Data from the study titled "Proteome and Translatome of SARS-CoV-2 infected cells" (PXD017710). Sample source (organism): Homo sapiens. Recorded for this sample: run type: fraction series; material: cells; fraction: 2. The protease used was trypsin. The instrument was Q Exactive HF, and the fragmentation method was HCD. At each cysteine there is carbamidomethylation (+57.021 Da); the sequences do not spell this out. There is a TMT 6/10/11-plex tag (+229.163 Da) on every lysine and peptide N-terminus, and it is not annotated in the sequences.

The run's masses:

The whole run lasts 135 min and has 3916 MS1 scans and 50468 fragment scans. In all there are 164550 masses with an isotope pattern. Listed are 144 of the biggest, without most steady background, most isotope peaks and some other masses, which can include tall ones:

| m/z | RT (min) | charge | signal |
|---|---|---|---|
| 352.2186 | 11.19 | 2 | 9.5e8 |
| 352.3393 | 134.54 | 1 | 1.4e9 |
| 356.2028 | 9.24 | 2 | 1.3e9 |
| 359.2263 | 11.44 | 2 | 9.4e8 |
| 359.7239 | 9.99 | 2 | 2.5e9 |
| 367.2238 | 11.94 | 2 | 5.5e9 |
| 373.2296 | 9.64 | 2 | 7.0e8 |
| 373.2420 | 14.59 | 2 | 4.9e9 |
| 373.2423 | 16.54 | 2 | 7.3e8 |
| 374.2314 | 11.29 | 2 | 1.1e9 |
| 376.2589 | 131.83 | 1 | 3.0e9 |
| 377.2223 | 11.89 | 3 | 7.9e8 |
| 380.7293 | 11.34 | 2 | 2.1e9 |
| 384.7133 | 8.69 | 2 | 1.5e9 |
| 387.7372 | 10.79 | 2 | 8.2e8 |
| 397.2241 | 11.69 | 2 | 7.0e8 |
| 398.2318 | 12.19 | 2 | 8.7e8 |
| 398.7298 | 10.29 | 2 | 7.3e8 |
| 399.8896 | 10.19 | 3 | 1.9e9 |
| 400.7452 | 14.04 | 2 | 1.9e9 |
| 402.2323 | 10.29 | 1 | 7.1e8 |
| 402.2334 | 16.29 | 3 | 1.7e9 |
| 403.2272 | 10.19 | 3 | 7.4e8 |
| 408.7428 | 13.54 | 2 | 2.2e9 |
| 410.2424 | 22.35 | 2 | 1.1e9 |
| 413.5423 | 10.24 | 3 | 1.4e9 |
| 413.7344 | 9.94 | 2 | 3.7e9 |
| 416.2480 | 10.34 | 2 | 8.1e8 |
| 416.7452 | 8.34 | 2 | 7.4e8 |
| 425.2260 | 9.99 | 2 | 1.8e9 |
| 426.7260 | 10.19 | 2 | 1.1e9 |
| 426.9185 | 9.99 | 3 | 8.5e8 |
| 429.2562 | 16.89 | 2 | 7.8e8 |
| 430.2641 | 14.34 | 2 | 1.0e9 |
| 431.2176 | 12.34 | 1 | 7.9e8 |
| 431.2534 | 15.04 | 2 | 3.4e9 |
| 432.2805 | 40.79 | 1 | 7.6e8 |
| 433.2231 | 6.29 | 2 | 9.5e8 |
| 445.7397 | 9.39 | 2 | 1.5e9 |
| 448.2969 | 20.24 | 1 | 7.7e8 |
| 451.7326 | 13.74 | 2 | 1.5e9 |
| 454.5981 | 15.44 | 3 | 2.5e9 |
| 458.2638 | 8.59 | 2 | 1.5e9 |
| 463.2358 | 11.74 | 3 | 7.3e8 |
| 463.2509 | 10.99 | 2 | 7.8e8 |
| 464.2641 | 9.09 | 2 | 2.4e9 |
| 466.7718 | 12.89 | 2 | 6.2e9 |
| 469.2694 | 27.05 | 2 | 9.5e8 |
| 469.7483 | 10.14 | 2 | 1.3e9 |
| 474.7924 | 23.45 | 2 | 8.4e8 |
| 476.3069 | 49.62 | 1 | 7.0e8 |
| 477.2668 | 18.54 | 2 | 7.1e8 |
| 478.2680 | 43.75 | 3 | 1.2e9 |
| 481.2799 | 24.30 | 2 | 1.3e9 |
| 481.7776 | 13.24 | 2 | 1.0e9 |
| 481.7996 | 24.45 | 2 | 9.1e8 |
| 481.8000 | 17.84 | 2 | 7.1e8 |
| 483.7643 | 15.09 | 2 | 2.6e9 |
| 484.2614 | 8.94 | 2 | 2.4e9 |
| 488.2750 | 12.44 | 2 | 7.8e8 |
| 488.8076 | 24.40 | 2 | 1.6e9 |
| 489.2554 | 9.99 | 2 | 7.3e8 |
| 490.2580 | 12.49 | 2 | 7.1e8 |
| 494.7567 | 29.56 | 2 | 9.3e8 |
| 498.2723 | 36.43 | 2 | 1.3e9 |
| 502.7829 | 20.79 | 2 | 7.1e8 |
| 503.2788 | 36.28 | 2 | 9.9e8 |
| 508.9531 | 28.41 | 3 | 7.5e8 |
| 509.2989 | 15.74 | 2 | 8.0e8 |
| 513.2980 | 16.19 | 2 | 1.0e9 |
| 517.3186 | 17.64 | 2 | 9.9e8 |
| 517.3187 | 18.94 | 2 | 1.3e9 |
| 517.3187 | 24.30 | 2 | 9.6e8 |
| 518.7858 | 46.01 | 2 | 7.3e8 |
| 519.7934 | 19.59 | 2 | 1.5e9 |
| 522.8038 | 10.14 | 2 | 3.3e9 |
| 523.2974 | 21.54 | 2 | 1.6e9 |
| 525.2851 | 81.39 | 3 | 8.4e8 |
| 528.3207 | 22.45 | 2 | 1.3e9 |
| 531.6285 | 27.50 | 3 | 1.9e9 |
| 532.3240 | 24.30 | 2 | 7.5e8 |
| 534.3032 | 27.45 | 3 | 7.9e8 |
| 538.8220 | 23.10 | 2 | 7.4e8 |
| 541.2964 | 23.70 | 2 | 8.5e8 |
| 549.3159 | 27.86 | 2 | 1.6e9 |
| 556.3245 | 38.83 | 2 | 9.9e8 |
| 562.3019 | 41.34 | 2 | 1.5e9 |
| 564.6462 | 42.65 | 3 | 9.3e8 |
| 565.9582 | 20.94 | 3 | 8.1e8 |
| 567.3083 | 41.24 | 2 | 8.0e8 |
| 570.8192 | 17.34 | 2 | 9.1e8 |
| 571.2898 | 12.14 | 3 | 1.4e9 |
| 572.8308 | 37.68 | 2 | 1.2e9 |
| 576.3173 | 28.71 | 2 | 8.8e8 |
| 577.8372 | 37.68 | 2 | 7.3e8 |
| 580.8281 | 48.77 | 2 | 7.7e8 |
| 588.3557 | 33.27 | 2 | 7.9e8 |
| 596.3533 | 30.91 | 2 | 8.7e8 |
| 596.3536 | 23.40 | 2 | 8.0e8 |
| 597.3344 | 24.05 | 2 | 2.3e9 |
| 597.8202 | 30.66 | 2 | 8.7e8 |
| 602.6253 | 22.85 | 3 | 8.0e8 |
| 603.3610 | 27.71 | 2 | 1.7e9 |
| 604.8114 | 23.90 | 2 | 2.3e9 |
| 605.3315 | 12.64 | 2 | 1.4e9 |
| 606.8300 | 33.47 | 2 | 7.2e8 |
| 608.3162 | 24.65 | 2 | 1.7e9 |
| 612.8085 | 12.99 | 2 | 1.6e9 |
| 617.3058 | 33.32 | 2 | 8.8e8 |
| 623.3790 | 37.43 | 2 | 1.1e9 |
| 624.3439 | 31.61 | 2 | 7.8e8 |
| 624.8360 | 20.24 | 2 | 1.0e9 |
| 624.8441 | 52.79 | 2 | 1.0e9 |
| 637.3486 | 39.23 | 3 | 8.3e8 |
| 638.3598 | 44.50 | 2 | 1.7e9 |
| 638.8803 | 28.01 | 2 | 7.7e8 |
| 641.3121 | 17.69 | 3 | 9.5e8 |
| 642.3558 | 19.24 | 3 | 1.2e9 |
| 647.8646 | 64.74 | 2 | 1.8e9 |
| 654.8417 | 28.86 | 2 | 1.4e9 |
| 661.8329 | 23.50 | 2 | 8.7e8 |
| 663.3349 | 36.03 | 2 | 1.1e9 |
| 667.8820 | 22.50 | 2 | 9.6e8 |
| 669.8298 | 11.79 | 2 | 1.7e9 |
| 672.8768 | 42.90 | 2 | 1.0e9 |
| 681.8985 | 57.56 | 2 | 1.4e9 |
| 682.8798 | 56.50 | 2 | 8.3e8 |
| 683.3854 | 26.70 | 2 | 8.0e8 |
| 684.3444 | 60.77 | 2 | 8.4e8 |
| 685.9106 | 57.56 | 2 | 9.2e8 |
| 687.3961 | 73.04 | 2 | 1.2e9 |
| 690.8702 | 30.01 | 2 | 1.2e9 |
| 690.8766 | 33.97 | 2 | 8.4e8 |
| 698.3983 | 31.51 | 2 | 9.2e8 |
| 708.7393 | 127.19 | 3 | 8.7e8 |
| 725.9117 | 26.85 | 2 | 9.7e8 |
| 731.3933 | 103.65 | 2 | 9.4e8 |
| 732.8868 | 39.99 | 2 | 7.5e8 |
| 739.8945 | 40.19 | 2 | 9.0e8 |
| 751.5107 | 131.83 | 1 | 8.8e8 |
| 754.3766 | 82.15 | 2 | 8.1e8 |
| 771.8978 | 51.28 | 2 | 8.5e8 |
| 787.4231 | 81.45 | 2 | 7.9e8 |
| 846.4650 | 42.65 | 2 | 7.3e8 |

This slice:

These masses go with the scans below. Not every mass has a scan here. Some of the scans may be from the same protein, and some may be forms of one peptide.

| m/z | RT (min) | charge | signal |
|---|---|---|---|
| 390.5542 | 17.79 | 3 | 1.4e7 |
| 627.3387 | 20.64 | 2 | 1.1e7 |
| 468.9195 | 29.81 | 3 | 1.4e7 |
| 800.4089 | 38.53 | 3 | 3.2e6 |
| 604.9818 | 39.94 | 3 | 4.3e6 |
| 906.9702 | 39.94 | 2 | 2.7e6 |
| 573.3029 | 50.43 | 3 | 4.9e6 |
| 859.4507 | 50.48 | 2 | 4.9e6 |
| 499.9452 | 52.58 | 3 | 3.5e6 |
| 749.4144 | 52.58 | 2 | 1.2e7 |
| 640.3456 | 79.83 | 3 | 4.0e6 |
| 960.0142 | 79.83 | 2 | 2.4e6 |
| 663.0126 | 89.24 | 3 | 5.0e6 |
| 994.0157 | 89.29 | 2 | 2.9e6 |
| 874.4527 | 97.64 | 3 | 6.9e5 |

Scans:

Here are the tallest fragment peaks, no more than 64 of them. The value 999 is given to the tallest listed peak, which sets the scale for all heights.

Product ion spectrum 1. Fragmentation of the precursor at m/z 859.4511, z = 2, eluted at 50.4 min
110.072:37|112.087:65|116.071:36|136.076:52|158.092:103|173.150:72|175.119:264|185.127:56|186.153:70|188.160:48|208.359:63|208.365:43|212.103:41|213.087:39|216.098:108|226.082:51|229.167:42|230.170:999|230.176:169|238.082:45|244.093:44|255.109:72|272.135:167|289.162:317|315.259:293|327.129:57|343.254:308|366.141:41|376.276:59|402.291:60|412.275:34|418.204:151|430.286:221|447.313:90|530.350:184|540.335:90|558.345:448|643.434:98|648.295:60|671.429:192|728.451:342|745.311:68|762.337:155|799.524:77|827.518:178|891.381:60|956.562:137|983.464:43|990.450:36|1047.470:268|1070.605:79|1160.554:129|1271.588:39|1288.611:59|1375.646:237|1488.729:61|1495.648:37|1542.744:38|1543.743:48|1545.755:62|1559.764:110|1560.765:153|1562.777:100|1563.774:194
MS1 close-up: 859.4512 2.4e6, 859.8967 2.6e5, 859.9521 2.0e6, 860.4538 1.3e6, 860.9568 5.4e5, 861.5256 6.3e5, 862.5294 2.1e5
First choice: LSQIGVENTEENR
Estimated probability: 0.99
Ion assignments: 112.087 imm(R-NH3), 158.092 y1-NH3+, 175.119 y1+, 216.098 int. SQ, 226.082 int. EN-H2O, 230.170 intact tag, 244.093 int. EN, 272.135 y2-NH3+, 289.162 y2+, 315.259 a1+, 343.254 b1+, 402.291 a2+, 412.275 b2-H2O+, 418.204 y3+, 430.286 b2+, 530.350 a3+, 540.335 b3-H2O+, 558.345 b3+, 643.434 a4+, 648.295 y5+, 671.429 b4+, 728.451 b5+, 745.311 y6-NH3+, 762.337 y6+, 799.524 a6+, 827.518 b6+, 891.381 y7+, 956.562 b7+, 990.450 y8+, 1047.470 y9+, 1070.605 b8+, 1160.554 y10+, 1271.588 y11-NH3+, 1288.611 y11+, 1375.646 y12+

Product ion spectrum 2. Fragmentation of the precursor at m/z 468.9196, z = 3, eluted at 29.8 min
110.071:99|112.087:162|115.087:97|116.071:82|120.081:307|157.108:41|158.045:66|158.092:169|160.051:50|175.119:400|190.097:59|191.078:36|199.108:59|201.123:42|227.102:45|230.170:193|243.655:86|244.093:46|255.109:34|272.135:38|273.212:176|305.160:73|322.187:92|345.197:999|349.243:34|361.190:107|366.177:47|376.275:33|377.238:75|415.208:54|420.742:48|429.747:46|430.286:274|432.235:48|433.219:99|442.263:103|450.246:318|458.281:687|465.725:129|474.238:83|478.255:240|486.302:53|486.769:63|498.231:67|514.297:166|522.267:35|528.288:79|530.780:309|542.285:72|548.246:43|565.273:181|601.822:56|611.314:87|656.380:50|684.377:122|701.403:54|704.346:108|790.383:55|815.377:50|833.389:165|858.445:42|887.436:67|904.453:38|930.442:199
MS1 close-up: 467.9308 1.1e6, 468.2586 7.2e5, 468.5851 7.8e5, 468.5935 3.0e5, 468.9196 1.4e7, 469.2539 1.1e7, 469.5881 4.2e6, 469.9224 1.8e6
First choice: DLPERDQFR
Estimated probability: 0.99
Ion assignments: 112.087 imm(R-NH3), 120.081 imm(F), 157.108 y1-H2O+, 158.092 y1-NH3+, 175.119 y1+, 199.108 int. PE-CO, 227.102 int. PE, 230.170 intact tag, 244.093 int. DQ, 272.135 int. RD, 305.160 y2-NH3+, 322.187 y2+, 345.197 b1+, 361.190 y5++, 420.742 b5++, 430.286 a2+, 432.235 y3-H2O+, 433.219 y3-NH3+, 450.246 y3+, 458.281 b2+, 465.725 y7-NH3++, 474.238 y7++, 478.255 b6++, 498.231 int. PERD, 522.267 y8-NH3++, 530.780 y8++, 542.285 b7++, 548.246 y4-NH3+, 565.273 y4+, 656.380 a4+, 684.377 b4+, 704.346 y5-NH3+, 833.389 y6-NH3+, 930.442 y7-NH3+

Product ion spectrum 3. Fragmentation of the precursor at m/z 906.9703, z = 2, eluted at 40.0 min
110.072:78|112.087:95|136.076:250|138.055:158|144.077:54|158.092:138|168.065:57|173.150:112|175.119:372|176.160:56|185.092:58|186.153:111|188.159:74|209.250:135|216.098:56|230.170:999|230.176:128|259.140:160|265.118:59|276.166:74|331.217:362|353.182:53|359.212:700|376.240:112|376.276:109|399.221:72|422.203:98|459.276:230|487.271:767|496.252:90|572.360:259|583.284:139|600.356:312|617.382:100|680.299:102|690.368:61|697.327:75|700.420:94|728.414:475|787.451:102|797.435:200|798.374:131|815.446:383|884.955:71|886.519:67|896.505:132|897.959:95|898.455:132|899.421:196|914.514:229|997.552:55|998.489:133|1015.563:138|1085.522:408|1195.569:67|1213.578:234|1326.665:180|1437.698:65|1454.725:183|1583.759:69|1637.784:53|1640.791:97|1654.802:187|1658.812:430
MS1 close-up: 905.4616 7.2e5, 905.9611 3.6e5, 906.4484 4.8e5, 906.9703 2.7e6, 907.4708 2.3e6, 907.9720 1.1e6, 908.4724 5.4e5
First choice: EQLQSVTTNSGYTR
Estimated probability: 0.99
Ion assignments: 112.087 imm(R-NH3), 136.076 imm(Y), 158.092 y1-NH3+, 175.119 y1+, 216.098 int. QS, 230.170 intact tag, 259.140 y2-NH3+, 265.118 int. YT, 276.166 y2+, 331.217 a1+, 359.212 b1+, 422.203 y3-NH3+, 459.276 a2+, 487.271 b2+, 496.252 y4+, 572.360 a3+, 583.284 y5+, 600.356 b3+, 680.299 y6-NH3+, 697.327 y6+, 700.420 a4+, 728.414 b4+, 787.451 a5+, 797.435 b5-H2O+, 798.374 y7+, 815.446 b5+, 886.519 a6+, 896.505 b6-H2O+, 897.959 p-H2O++, 898.455 p-NH3++, 899.421 y8+, 914.514 b6+, 997.552 b7-H2O+, 998.489 y9+, 1015.563 b7+, 1085.522 y10+, 1195.569 y11-H2O+, 1213.578 y11+, 1326.665 y12+, 1437.698 y13-NH3+, 1454.725 y13+

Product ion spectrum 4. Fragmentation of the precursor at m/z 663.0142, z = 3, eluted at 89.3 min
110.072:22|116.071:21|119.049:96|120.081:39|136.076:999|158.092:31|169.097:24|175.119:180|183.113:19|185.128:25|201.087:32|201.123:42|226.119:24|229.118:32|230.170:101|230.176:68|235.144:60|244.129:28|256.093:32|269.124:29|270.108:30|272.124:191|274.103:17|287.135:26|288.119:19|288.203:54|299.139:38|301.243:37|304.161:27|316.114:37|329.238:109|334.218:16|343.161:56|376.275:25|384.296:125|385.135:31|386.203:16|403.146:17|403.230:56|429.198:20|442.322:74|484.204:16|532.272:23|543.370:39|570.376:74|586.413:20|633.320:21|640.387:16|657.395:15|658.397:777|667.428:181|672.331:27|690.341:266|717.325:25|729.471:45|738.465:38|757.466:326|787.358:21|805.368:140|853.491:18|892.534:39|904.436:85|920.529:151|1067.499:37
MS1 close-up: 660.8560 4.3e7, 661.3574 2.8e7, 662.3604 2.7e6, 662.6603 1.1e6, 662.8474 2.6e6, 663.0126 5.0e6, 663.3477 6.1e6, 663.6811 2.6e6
First choice: VITDVYYVDGTEVER
Estimated probability: 0.99
Ion assignments: 136.076 imm(Y), 158.092 y1-NH3+, 175.119 y1+, 201.123 int. EV-CO, 229.118 int. EV, 230.170 intact tag, 256.093 int. DGT-H2O, 270.108 int. GTE-H2O, 272.124 int. VDG, 274.103 int. DGT, 287.135 y2-NH3+, 288.119 int. GTE, 301.243 a1+, 304.161 y2+, 329.238 b1+, 386.203 y3-NH3+, 403.146 int. DGTE, 403.230 y3+, 442.322 b2+, 532.272 y4+, 543.370 b3+, 633.320 y5+, 640.387 b4-H2O+, 658.397 b4+, 672.331 y6-H2O+, 690.341 y6+, 729.471 a5+, 757.466 b5+, 787.358 y7-H2O+, 805.368 y7+, 892.534 a6+, 904.436 y8+, 920.529 b6+, 1067.499 y9+

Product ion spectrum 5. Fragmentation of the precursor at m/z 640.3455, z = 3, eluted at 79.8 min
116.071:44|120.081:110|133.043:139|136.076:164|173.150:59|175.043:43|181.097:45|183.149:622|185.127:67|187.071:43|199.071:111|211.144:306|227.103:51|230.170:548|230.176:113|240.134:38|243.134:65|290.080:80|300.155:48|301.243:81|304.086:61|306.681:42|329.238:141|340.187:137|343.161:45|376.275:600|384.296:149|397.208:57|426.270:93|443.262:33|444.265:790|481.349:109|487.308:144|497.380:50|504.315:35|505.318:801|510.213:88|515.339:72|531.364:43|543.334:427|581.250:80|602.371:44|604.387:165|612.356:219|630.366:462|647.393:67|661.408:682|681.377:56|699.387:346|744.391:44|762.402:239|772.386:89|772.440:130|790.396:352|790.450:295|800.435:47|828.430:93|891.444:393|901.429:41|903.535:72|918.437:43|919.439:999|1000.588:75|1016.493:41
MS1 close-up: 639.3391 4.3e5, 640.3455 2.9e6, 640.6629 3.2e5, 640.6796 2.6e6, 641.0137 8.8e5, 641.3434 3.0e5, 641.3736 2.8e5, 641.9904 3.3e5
First choice: VDVSCEPLEGVEK
Estimated probability: 0.99
Ion assignments: 133.043 imm(C(cam)), 183.149 int. PL-CO, 187.071 int. EG, 211.144 int. PL, 227.103 int. EP, 230.170 intact tag, 243.134 int. LE, 290.080 int. CE, 300.155 int. LEG, 301.243 a1+, 329.238 b1+, 340.187 int. EPL, 376.275 y1+, 397.208 int. PLEG, 443.262 y6-H2O++, 444.265 b2+, 487.308 y2-H2O+, 505.318 y2+, 515.339 a3+, 543.334 b3+, 602.371 a4+, 604.387 y3+, 612.356 b4-H2O+, 630.366 b4+, 661.408 y4+, 762.402 a5+, 772.386 b5-H2O+, 772.440 y5-H2O+, 790.396 b5+, 790.450 y5+, 891.444 a6+, 901.429 b6-H2O+, 903.535 y6+, 919.439 b6+, 1000.588 y7+, 1016.493 b7+

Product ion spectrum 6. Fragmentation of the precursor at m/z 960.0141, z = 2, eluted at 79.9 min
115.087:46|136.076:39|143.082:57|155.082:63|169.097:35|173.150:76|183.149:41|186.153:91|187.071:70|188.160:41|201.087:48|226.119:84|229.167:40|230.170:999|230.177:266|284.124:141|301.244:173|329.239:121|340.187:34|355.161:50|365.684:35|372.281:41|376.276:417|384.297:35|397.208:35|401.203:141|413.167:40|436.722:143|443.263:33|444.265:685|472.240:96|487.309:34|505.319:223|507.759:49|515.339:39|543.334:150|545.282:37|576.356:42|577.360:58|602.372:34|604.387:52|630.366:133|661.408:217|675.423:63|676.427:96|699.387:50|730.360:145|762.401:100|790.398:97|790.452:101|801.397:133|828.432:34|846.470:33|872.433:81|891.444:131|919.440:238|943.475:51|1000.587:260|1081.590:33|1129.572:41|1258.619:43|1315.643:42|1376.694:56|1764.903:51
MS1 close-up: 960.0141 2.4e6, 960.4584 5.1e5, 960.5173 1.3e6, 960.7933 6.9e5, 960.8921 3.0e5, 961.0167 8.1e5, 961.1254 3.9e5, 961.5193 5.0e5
The same neutral mass as scan 5, at another charge and at about the same time. The peaks in common include that scan's b5+, b6+, y1+, y2+, y3+, y4+, y5+ and y7+.
First choice: VDVSCEPLEGVEK
Estimated probability: 0.99
Ion assignments: 187.071 int. EG, 230.170 intact tag, 301.244 a1+, 329.239 b1+, 340.187 int. EPL, 376.276 y1+, 397.208 int. PLEG, 443.263 y6-H2O++, 444.265 b2+, 487.309 y2-H2O+, 505.319 y2+, 515.339 a3+, 543.334 b3+, 602.372 a4+, 604.387 y3+, 630.366 b4+, 661.408 y4+, 762.401 a5+, 790.398 b5+, 790.452 y5+, 891.444 a6+, 919.440 b6+, 1000.587 y7+, 1129.572 b8+, 1258.619 b9+, 1315.643 b10+, 1376.694 y10+

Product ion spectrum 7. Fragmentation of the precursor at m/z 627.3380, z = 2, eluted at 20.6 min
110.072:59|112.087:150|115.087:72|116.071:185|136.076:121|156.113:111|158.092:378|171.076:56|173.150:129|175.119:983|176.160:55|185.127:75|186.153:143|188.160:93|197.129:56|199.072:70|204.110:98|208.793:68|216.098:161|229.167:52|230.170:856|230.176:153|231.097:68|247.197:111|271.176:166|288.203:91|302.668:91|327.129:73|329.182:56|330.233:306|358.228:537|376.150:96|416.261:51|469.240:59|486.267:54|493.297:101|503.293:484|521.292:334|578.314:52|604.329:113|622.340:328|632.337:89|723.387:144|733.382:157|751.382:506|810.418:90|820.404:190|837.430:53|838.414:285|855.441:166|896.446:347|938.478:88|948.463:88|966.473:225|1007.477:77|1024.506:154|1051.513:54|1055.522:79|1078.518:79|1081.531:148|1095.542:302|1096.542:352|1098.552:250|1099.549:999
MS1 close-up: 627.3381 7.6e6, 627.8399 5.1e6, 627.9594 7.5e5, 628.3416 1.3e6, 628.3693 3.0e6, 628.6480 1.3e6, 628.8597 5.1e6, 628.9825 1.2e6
First choice: QYTESQLR
Estimated probability: 0.99
Ion assignments: 112.087 imm(R-NH3), 136.076 imm(Y), 158.092 y1-NH3+, 175.119 y1+, 216.098 int. SQ, 230.170 intact tag, 231.097 int. TE, 271.176 y2-NH3+, 288.203 y2+, 329.182 int. SQL, 330.233 a1+, 358.228 b1+, 416.261 y3+, 486.267 y4-NH3+, 493.297 a2+, 503.293 y4+, 521.292 b2+, 604.329 b3-H2O+, 622.340 b3+, 632.337 y5+, 723.387 a4+, 733.382 y6+, 751.382 b4+, 810.418 a5+, 820.404 b5-H2O+, 838.414 b5+, 896.446 y7+, 938.478 a6+, 948.463 b6-H2O+, 966.473 b6+

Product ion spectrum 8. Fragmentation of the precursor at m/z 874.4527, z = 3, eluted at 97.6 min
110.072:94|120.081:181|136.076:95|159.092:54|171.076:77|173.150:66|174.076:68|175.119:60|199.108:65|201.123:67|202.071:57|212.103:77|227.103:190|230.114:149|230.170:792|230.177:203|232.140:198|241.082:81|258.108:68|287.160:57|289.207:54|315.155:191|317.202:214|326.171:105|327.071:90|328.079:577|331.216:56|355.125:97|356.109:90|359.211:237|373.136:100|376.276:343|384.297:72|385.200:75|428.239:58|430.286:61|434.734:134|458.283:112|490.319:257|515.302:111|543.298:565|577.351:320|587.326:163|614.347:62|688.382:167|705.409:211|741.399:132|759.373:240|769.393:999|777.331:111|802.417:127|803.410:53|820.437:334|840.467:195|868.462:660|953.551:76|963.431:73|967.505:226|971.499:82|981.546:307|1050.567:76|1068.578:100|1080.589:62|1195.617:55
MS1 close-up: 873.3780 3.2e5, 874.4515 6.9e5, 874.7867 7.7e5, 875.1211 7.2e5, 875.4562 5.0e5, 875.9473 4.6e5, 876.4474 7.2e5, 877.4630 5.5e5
First choice: SPEPEVLSTQEDLFDQSNK
Estimated probability: 0.99
Ion assignments: 120.081 imm(F), 199.108 int. PE-CO, 201.123 int. LS, 212.103 int. TQ-H2O, 227.103 int. PE, 230.114 int. TQ, 230.170 intact tag, 258.108 int. QE, 289.207 a1+, 317.202 b1+, 326.171 int. PEV, 355.125 int. QED-H2O, 373.136 int. QED, 376.276 y1+, 490.319 y2+, 515.302 a3+, 543.298 b3+, 577.351 y3+, 688.382 y4-NH3+, 705.409 y4+, 741.399 a5+, 769.393 b5+, 803.410 y5-NH3+, 820.437 y5+, 840.467 a6+, 868.462 b6+, 953.551 a7+, 967.505 y6+, 981.546 b7+, 1050.567 b8-H2O+, 1068.578 b8+, 1080.589 y7+, 1195.617 y8+

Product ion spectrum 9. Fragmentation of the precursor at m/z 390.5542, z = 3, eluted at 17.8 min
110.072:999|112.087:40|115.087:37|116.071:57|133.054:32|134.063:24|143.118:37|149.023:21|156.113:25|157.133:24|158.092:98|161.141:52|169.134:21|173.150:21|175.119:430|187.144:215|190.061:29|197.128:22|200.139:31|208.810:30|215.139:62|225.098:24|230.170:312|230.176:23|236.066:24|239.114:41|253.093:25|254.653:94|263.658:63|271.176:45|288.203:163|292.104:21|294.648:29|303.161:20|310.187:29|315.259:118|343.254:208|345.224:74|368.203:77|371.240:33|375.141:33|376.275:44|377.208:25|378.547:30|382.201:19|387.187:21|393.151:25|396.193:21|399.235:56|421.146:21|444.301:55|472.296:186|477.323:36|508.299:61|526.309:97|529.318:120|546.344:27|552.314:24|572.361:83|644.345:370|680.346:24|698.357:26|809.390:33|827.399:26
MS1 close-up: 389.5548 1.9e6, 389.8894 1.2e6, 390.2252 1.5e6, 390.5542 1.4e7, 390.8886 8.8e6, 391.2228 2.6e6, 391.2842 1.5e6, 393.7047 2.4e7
First choice: LEGDHTIR
Estimated probability: 0.99
Ion assignments: 110.072 imm(H), 112.087 imm(R-NH3), 158.092 y1-NH3+, 175.119 y1+, 187.144 int. TI-CO, 197.128 int. TI-H2O, 215.139 int. TI, 225.098 int. DH-CO, 230.170 intact tag, 239.114 int. HT, 253.093 int. DH, 254.653 y4-H2O++, 263.658 y4++, 271.176 y2-NH3+, 288.203 y2+, 315.259 a1+, 343.254 b1+, 371.240 y3-H2O+, 382.201 b5-H2O++, 444.301 a2+, 472.296 b2+, 508.299 y4-H2O+, 526.309 y4+, 529.318 b3+, 644.345 b4+, 680.346 y6-H2O+, 698.357 y6+, 809.390 y7-H2O+, 827.399 y7+

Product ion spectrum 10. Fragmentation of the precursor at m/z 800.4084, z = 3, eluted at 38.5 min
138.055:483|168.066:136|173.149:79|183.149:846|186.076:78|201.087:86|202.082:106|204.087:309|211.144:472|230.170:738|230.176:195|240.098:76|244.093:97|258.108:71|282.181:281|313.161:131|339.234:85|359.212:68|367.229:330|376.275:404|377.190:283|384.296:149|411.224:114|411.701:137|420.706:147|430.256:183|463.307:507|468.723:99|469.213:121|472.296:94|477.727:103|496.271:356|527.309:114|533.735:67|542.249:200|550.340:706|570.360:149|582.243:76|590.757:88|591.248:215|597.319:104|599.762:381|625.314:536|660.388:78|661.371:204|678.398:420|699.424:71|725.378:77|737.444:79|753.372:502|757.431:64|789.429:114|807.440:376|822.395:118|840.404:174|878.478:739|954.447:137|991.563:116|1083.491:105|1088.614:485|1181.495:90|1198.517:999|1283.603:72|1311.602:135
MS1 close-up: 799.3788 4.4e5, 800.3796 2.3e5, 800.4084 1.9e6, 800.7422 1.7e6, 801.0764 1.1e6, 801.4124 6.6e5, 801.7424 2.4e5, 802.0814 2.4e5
First choice: HEEQSNEDIPIAEQSSK
Estimated probability: 0.99
Ion assignments: 183.149 int. IP-CO, 201.087 int. AE, 202.082 int. SN, 211.144 int. IP, 230.170 intact tag, 240.098 int. EQ-H2O, 244.093 int. NE, 258.108 int. EQ, 282.181 int. PIA, 313.161 b3++, 339.234 a1+, 367.229 b1+, 376.275 y1+, 377.190 b4++, 411.224 int. PIAE, 411.701 b5-H2O++, 420.706 b5++, 463.307 y2+, 468.723 b6-H2O++, 469.213 b6-NH3++, 477.727 b6++, 496.271 b2+, 533.735 b7-NH3++, 542.249 b7++, 550.340 y3+, 590.757 b8-H2O++, 591.248 b8-NH3++, 597.319 a3+, 599.762 b8++, 625.314 b3+, 660.388 y4-H2O+, 661.371 y4-NH3+, 678.398 y4+, 725.378 a4+, 753.372 b4+, 789.429 y5-H2O+, 807.440 y5+, 822.395 b5-H2O+, 840.404 b5+, 878.478 y6+, 954.447 b6+, 991.563 y7+, 1083.491 b7+, 1088.614 y8+, 1181.495 b8-NH3+, 1198.517 b8+, 1283.603 a9+, 1311.602 b9+

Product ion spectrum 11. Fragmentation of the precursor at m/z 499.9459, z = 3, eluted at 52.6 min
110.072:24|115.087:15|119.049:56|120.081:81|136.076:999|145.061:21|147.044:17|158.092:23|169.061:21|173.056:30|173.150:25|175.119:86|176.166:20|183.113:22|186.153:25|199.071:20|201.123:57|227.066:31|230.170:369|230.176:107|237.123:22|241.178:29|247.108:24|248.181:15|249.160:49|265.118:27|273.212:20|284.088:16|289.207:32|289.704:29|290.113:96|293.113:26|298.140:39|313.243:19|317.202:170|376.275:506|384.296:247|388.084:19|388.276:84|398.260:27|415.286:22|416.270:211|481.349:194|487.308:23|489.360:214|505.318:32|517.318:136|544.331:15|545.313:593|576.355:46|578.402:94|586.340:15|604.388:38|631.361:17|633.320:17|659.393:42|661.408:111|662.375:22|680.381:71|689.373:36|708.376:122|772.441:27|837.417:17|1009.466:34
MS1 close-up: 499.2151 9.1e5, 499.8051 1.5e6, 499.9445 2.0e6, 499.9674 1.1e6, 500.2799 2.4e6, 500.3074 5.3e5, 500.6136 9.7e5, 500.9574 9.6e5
First choice: SVEYEGDLK
Estimated probability: 0.99
Ion assignments: 136.076 imm(Y), 145.061 int. GD-CO, 173.056 int. GD, 230.170 intact tag, 265.118 int. EY-CO, 289.207 a1+, 293.113 int. EY, 317.202 b1+, 376.275 y1+, 388.276 a2+, 398.260 b2-H2O+, 416.270 b2+, 489.360 y2+, 517.318 a3+, 545.313 b3+, 604.388 y3+, 661.408 y4+, 680.381 a4+, 708.376 b4+, 772.441 y5-H2O+, 837.417 b5+, 1009.466 b7+

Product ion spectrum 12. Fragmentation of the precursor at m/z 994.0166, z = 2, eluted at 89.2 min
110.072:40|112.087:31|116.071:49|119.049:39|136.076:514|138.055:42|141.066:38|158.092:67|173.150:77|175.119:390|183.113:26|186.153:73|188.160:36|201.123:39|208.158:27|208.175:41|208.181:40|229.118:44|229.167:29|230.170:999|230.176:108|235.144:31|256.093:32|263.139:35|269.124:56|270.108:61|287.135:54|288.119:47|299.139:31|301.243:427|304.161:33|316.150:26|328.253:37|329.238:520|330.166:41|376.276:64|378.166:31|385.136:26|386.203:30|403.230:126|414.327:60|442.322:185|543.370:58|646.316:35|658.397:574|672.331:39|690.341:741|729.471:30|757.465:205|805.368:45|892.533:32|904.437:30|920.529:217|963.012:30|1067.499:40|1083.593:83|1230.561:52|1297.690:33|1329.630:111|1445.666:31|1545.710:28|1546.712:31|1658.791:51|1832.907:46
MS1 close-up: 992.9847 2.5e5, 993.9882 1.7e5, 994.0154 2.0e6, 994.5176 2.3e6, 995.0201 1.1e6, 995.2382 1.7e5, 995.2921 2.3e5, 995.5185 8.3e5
The same neutral mass as scan 4, at another charge and at about the same time. Shared peaks include scan 4's b6+, y1+, y2+, y3+, y6+, y7+, y8+ and y9+.
First choice: VITDVYYVDGTEVER
Estimated probability: 0.99
Ion assignments: 112.087 imm(R-NH3), 136.076 imm(Y), 158.092 y1-NH3+, 175.119 y1+, 201.123 int. EV-CO, 229.118 int. EV, 230.170 intact tag, 235.144 int. VY-CO, 263.139 int. VY, 270.108 int. GTE-H2O, 287.135 y2-NH3+, 288.119 int. GTE, 301.243 a1+, 304.161 y2+, 316.150 int. TDV, 329.238 b1+, 330.166 int. ITD, 378.166 int. DVY, 386.203 y3-NH3+, 403.230 y3+, 414.327 a2+, 442.322 b2+, 543.370 b3+, 658.397 b4+, 672.331 y6-H2O+, 690.341 y6+, 729.471 a5+, 757.465 b5+, 805.368 y7+, 892.533 a6+, 904.437 y8+, 920.529 b6+, 1067.499 y9+, 1083.593 b7+, 1230.561 y10+, 1297.690 b9+, 1329.630 y11+, 1545.710 y13+, 1546.712 y13+ iso1, 1658.791 y14+

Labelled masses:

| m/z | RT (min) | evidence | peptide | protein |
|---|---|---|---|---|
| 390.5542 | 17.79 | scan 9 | LEGDHTIR | TP53BP1 |
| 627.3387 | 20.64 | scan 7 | QYTESQLR | TP53BP1 |
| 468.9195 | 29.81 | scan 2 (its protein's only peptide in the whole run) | DLPERDQFR | IMP3 (rests on one peptide) |
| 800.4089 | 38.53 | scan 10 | HEEQSNEDIPIAEQSSK | TP53BP1 |
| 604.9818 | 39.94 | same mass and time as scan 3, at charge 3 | EQLQSVTTNSGYTR | TP53BP1 |
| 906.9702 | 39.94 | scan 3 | EQLQSVTTNSGYTR | TP53BP1 |
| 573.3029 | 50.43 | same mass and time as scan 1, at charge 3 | LSQIGVENTEENR | ALDOC |
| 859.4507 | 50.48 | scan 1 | LSQIGVENTEENR | ALDOC |
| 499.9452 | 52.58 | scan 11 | SVEYEGDLK | TP53BP1 |
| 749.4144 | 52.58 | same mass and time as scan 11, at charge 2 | SVEYEGDLK | TP53BP1 |
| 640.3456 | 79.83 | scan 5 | VDVSCEPLEGVEK | TP53BP1 |
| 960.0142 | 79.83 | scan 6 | VDVSCEPLEGVEK | TP53BP1 |
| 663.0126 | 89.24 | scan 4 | VITDVYYVDGTEVER | TP53BP1 |
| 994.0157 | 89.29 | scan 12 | VITDVYYVDGTEVER | TP53BP1 |
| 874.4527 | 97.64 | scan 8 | SPEPEVLSTQEDLFDQSNK | TP53BP1 |

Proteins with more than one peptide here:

- Scans 3, 4, 5, 6, 7, 8, 9, 10, 11 and 12: 8 peptides of TP53-binding protein 1 (TP53BP1, Q12888). These scans cover residues 193-206, 218-234, 294-312, 768-780, 809-817, 1077-1084, 1253-1267 and 1774-1781 of its 1972 residues.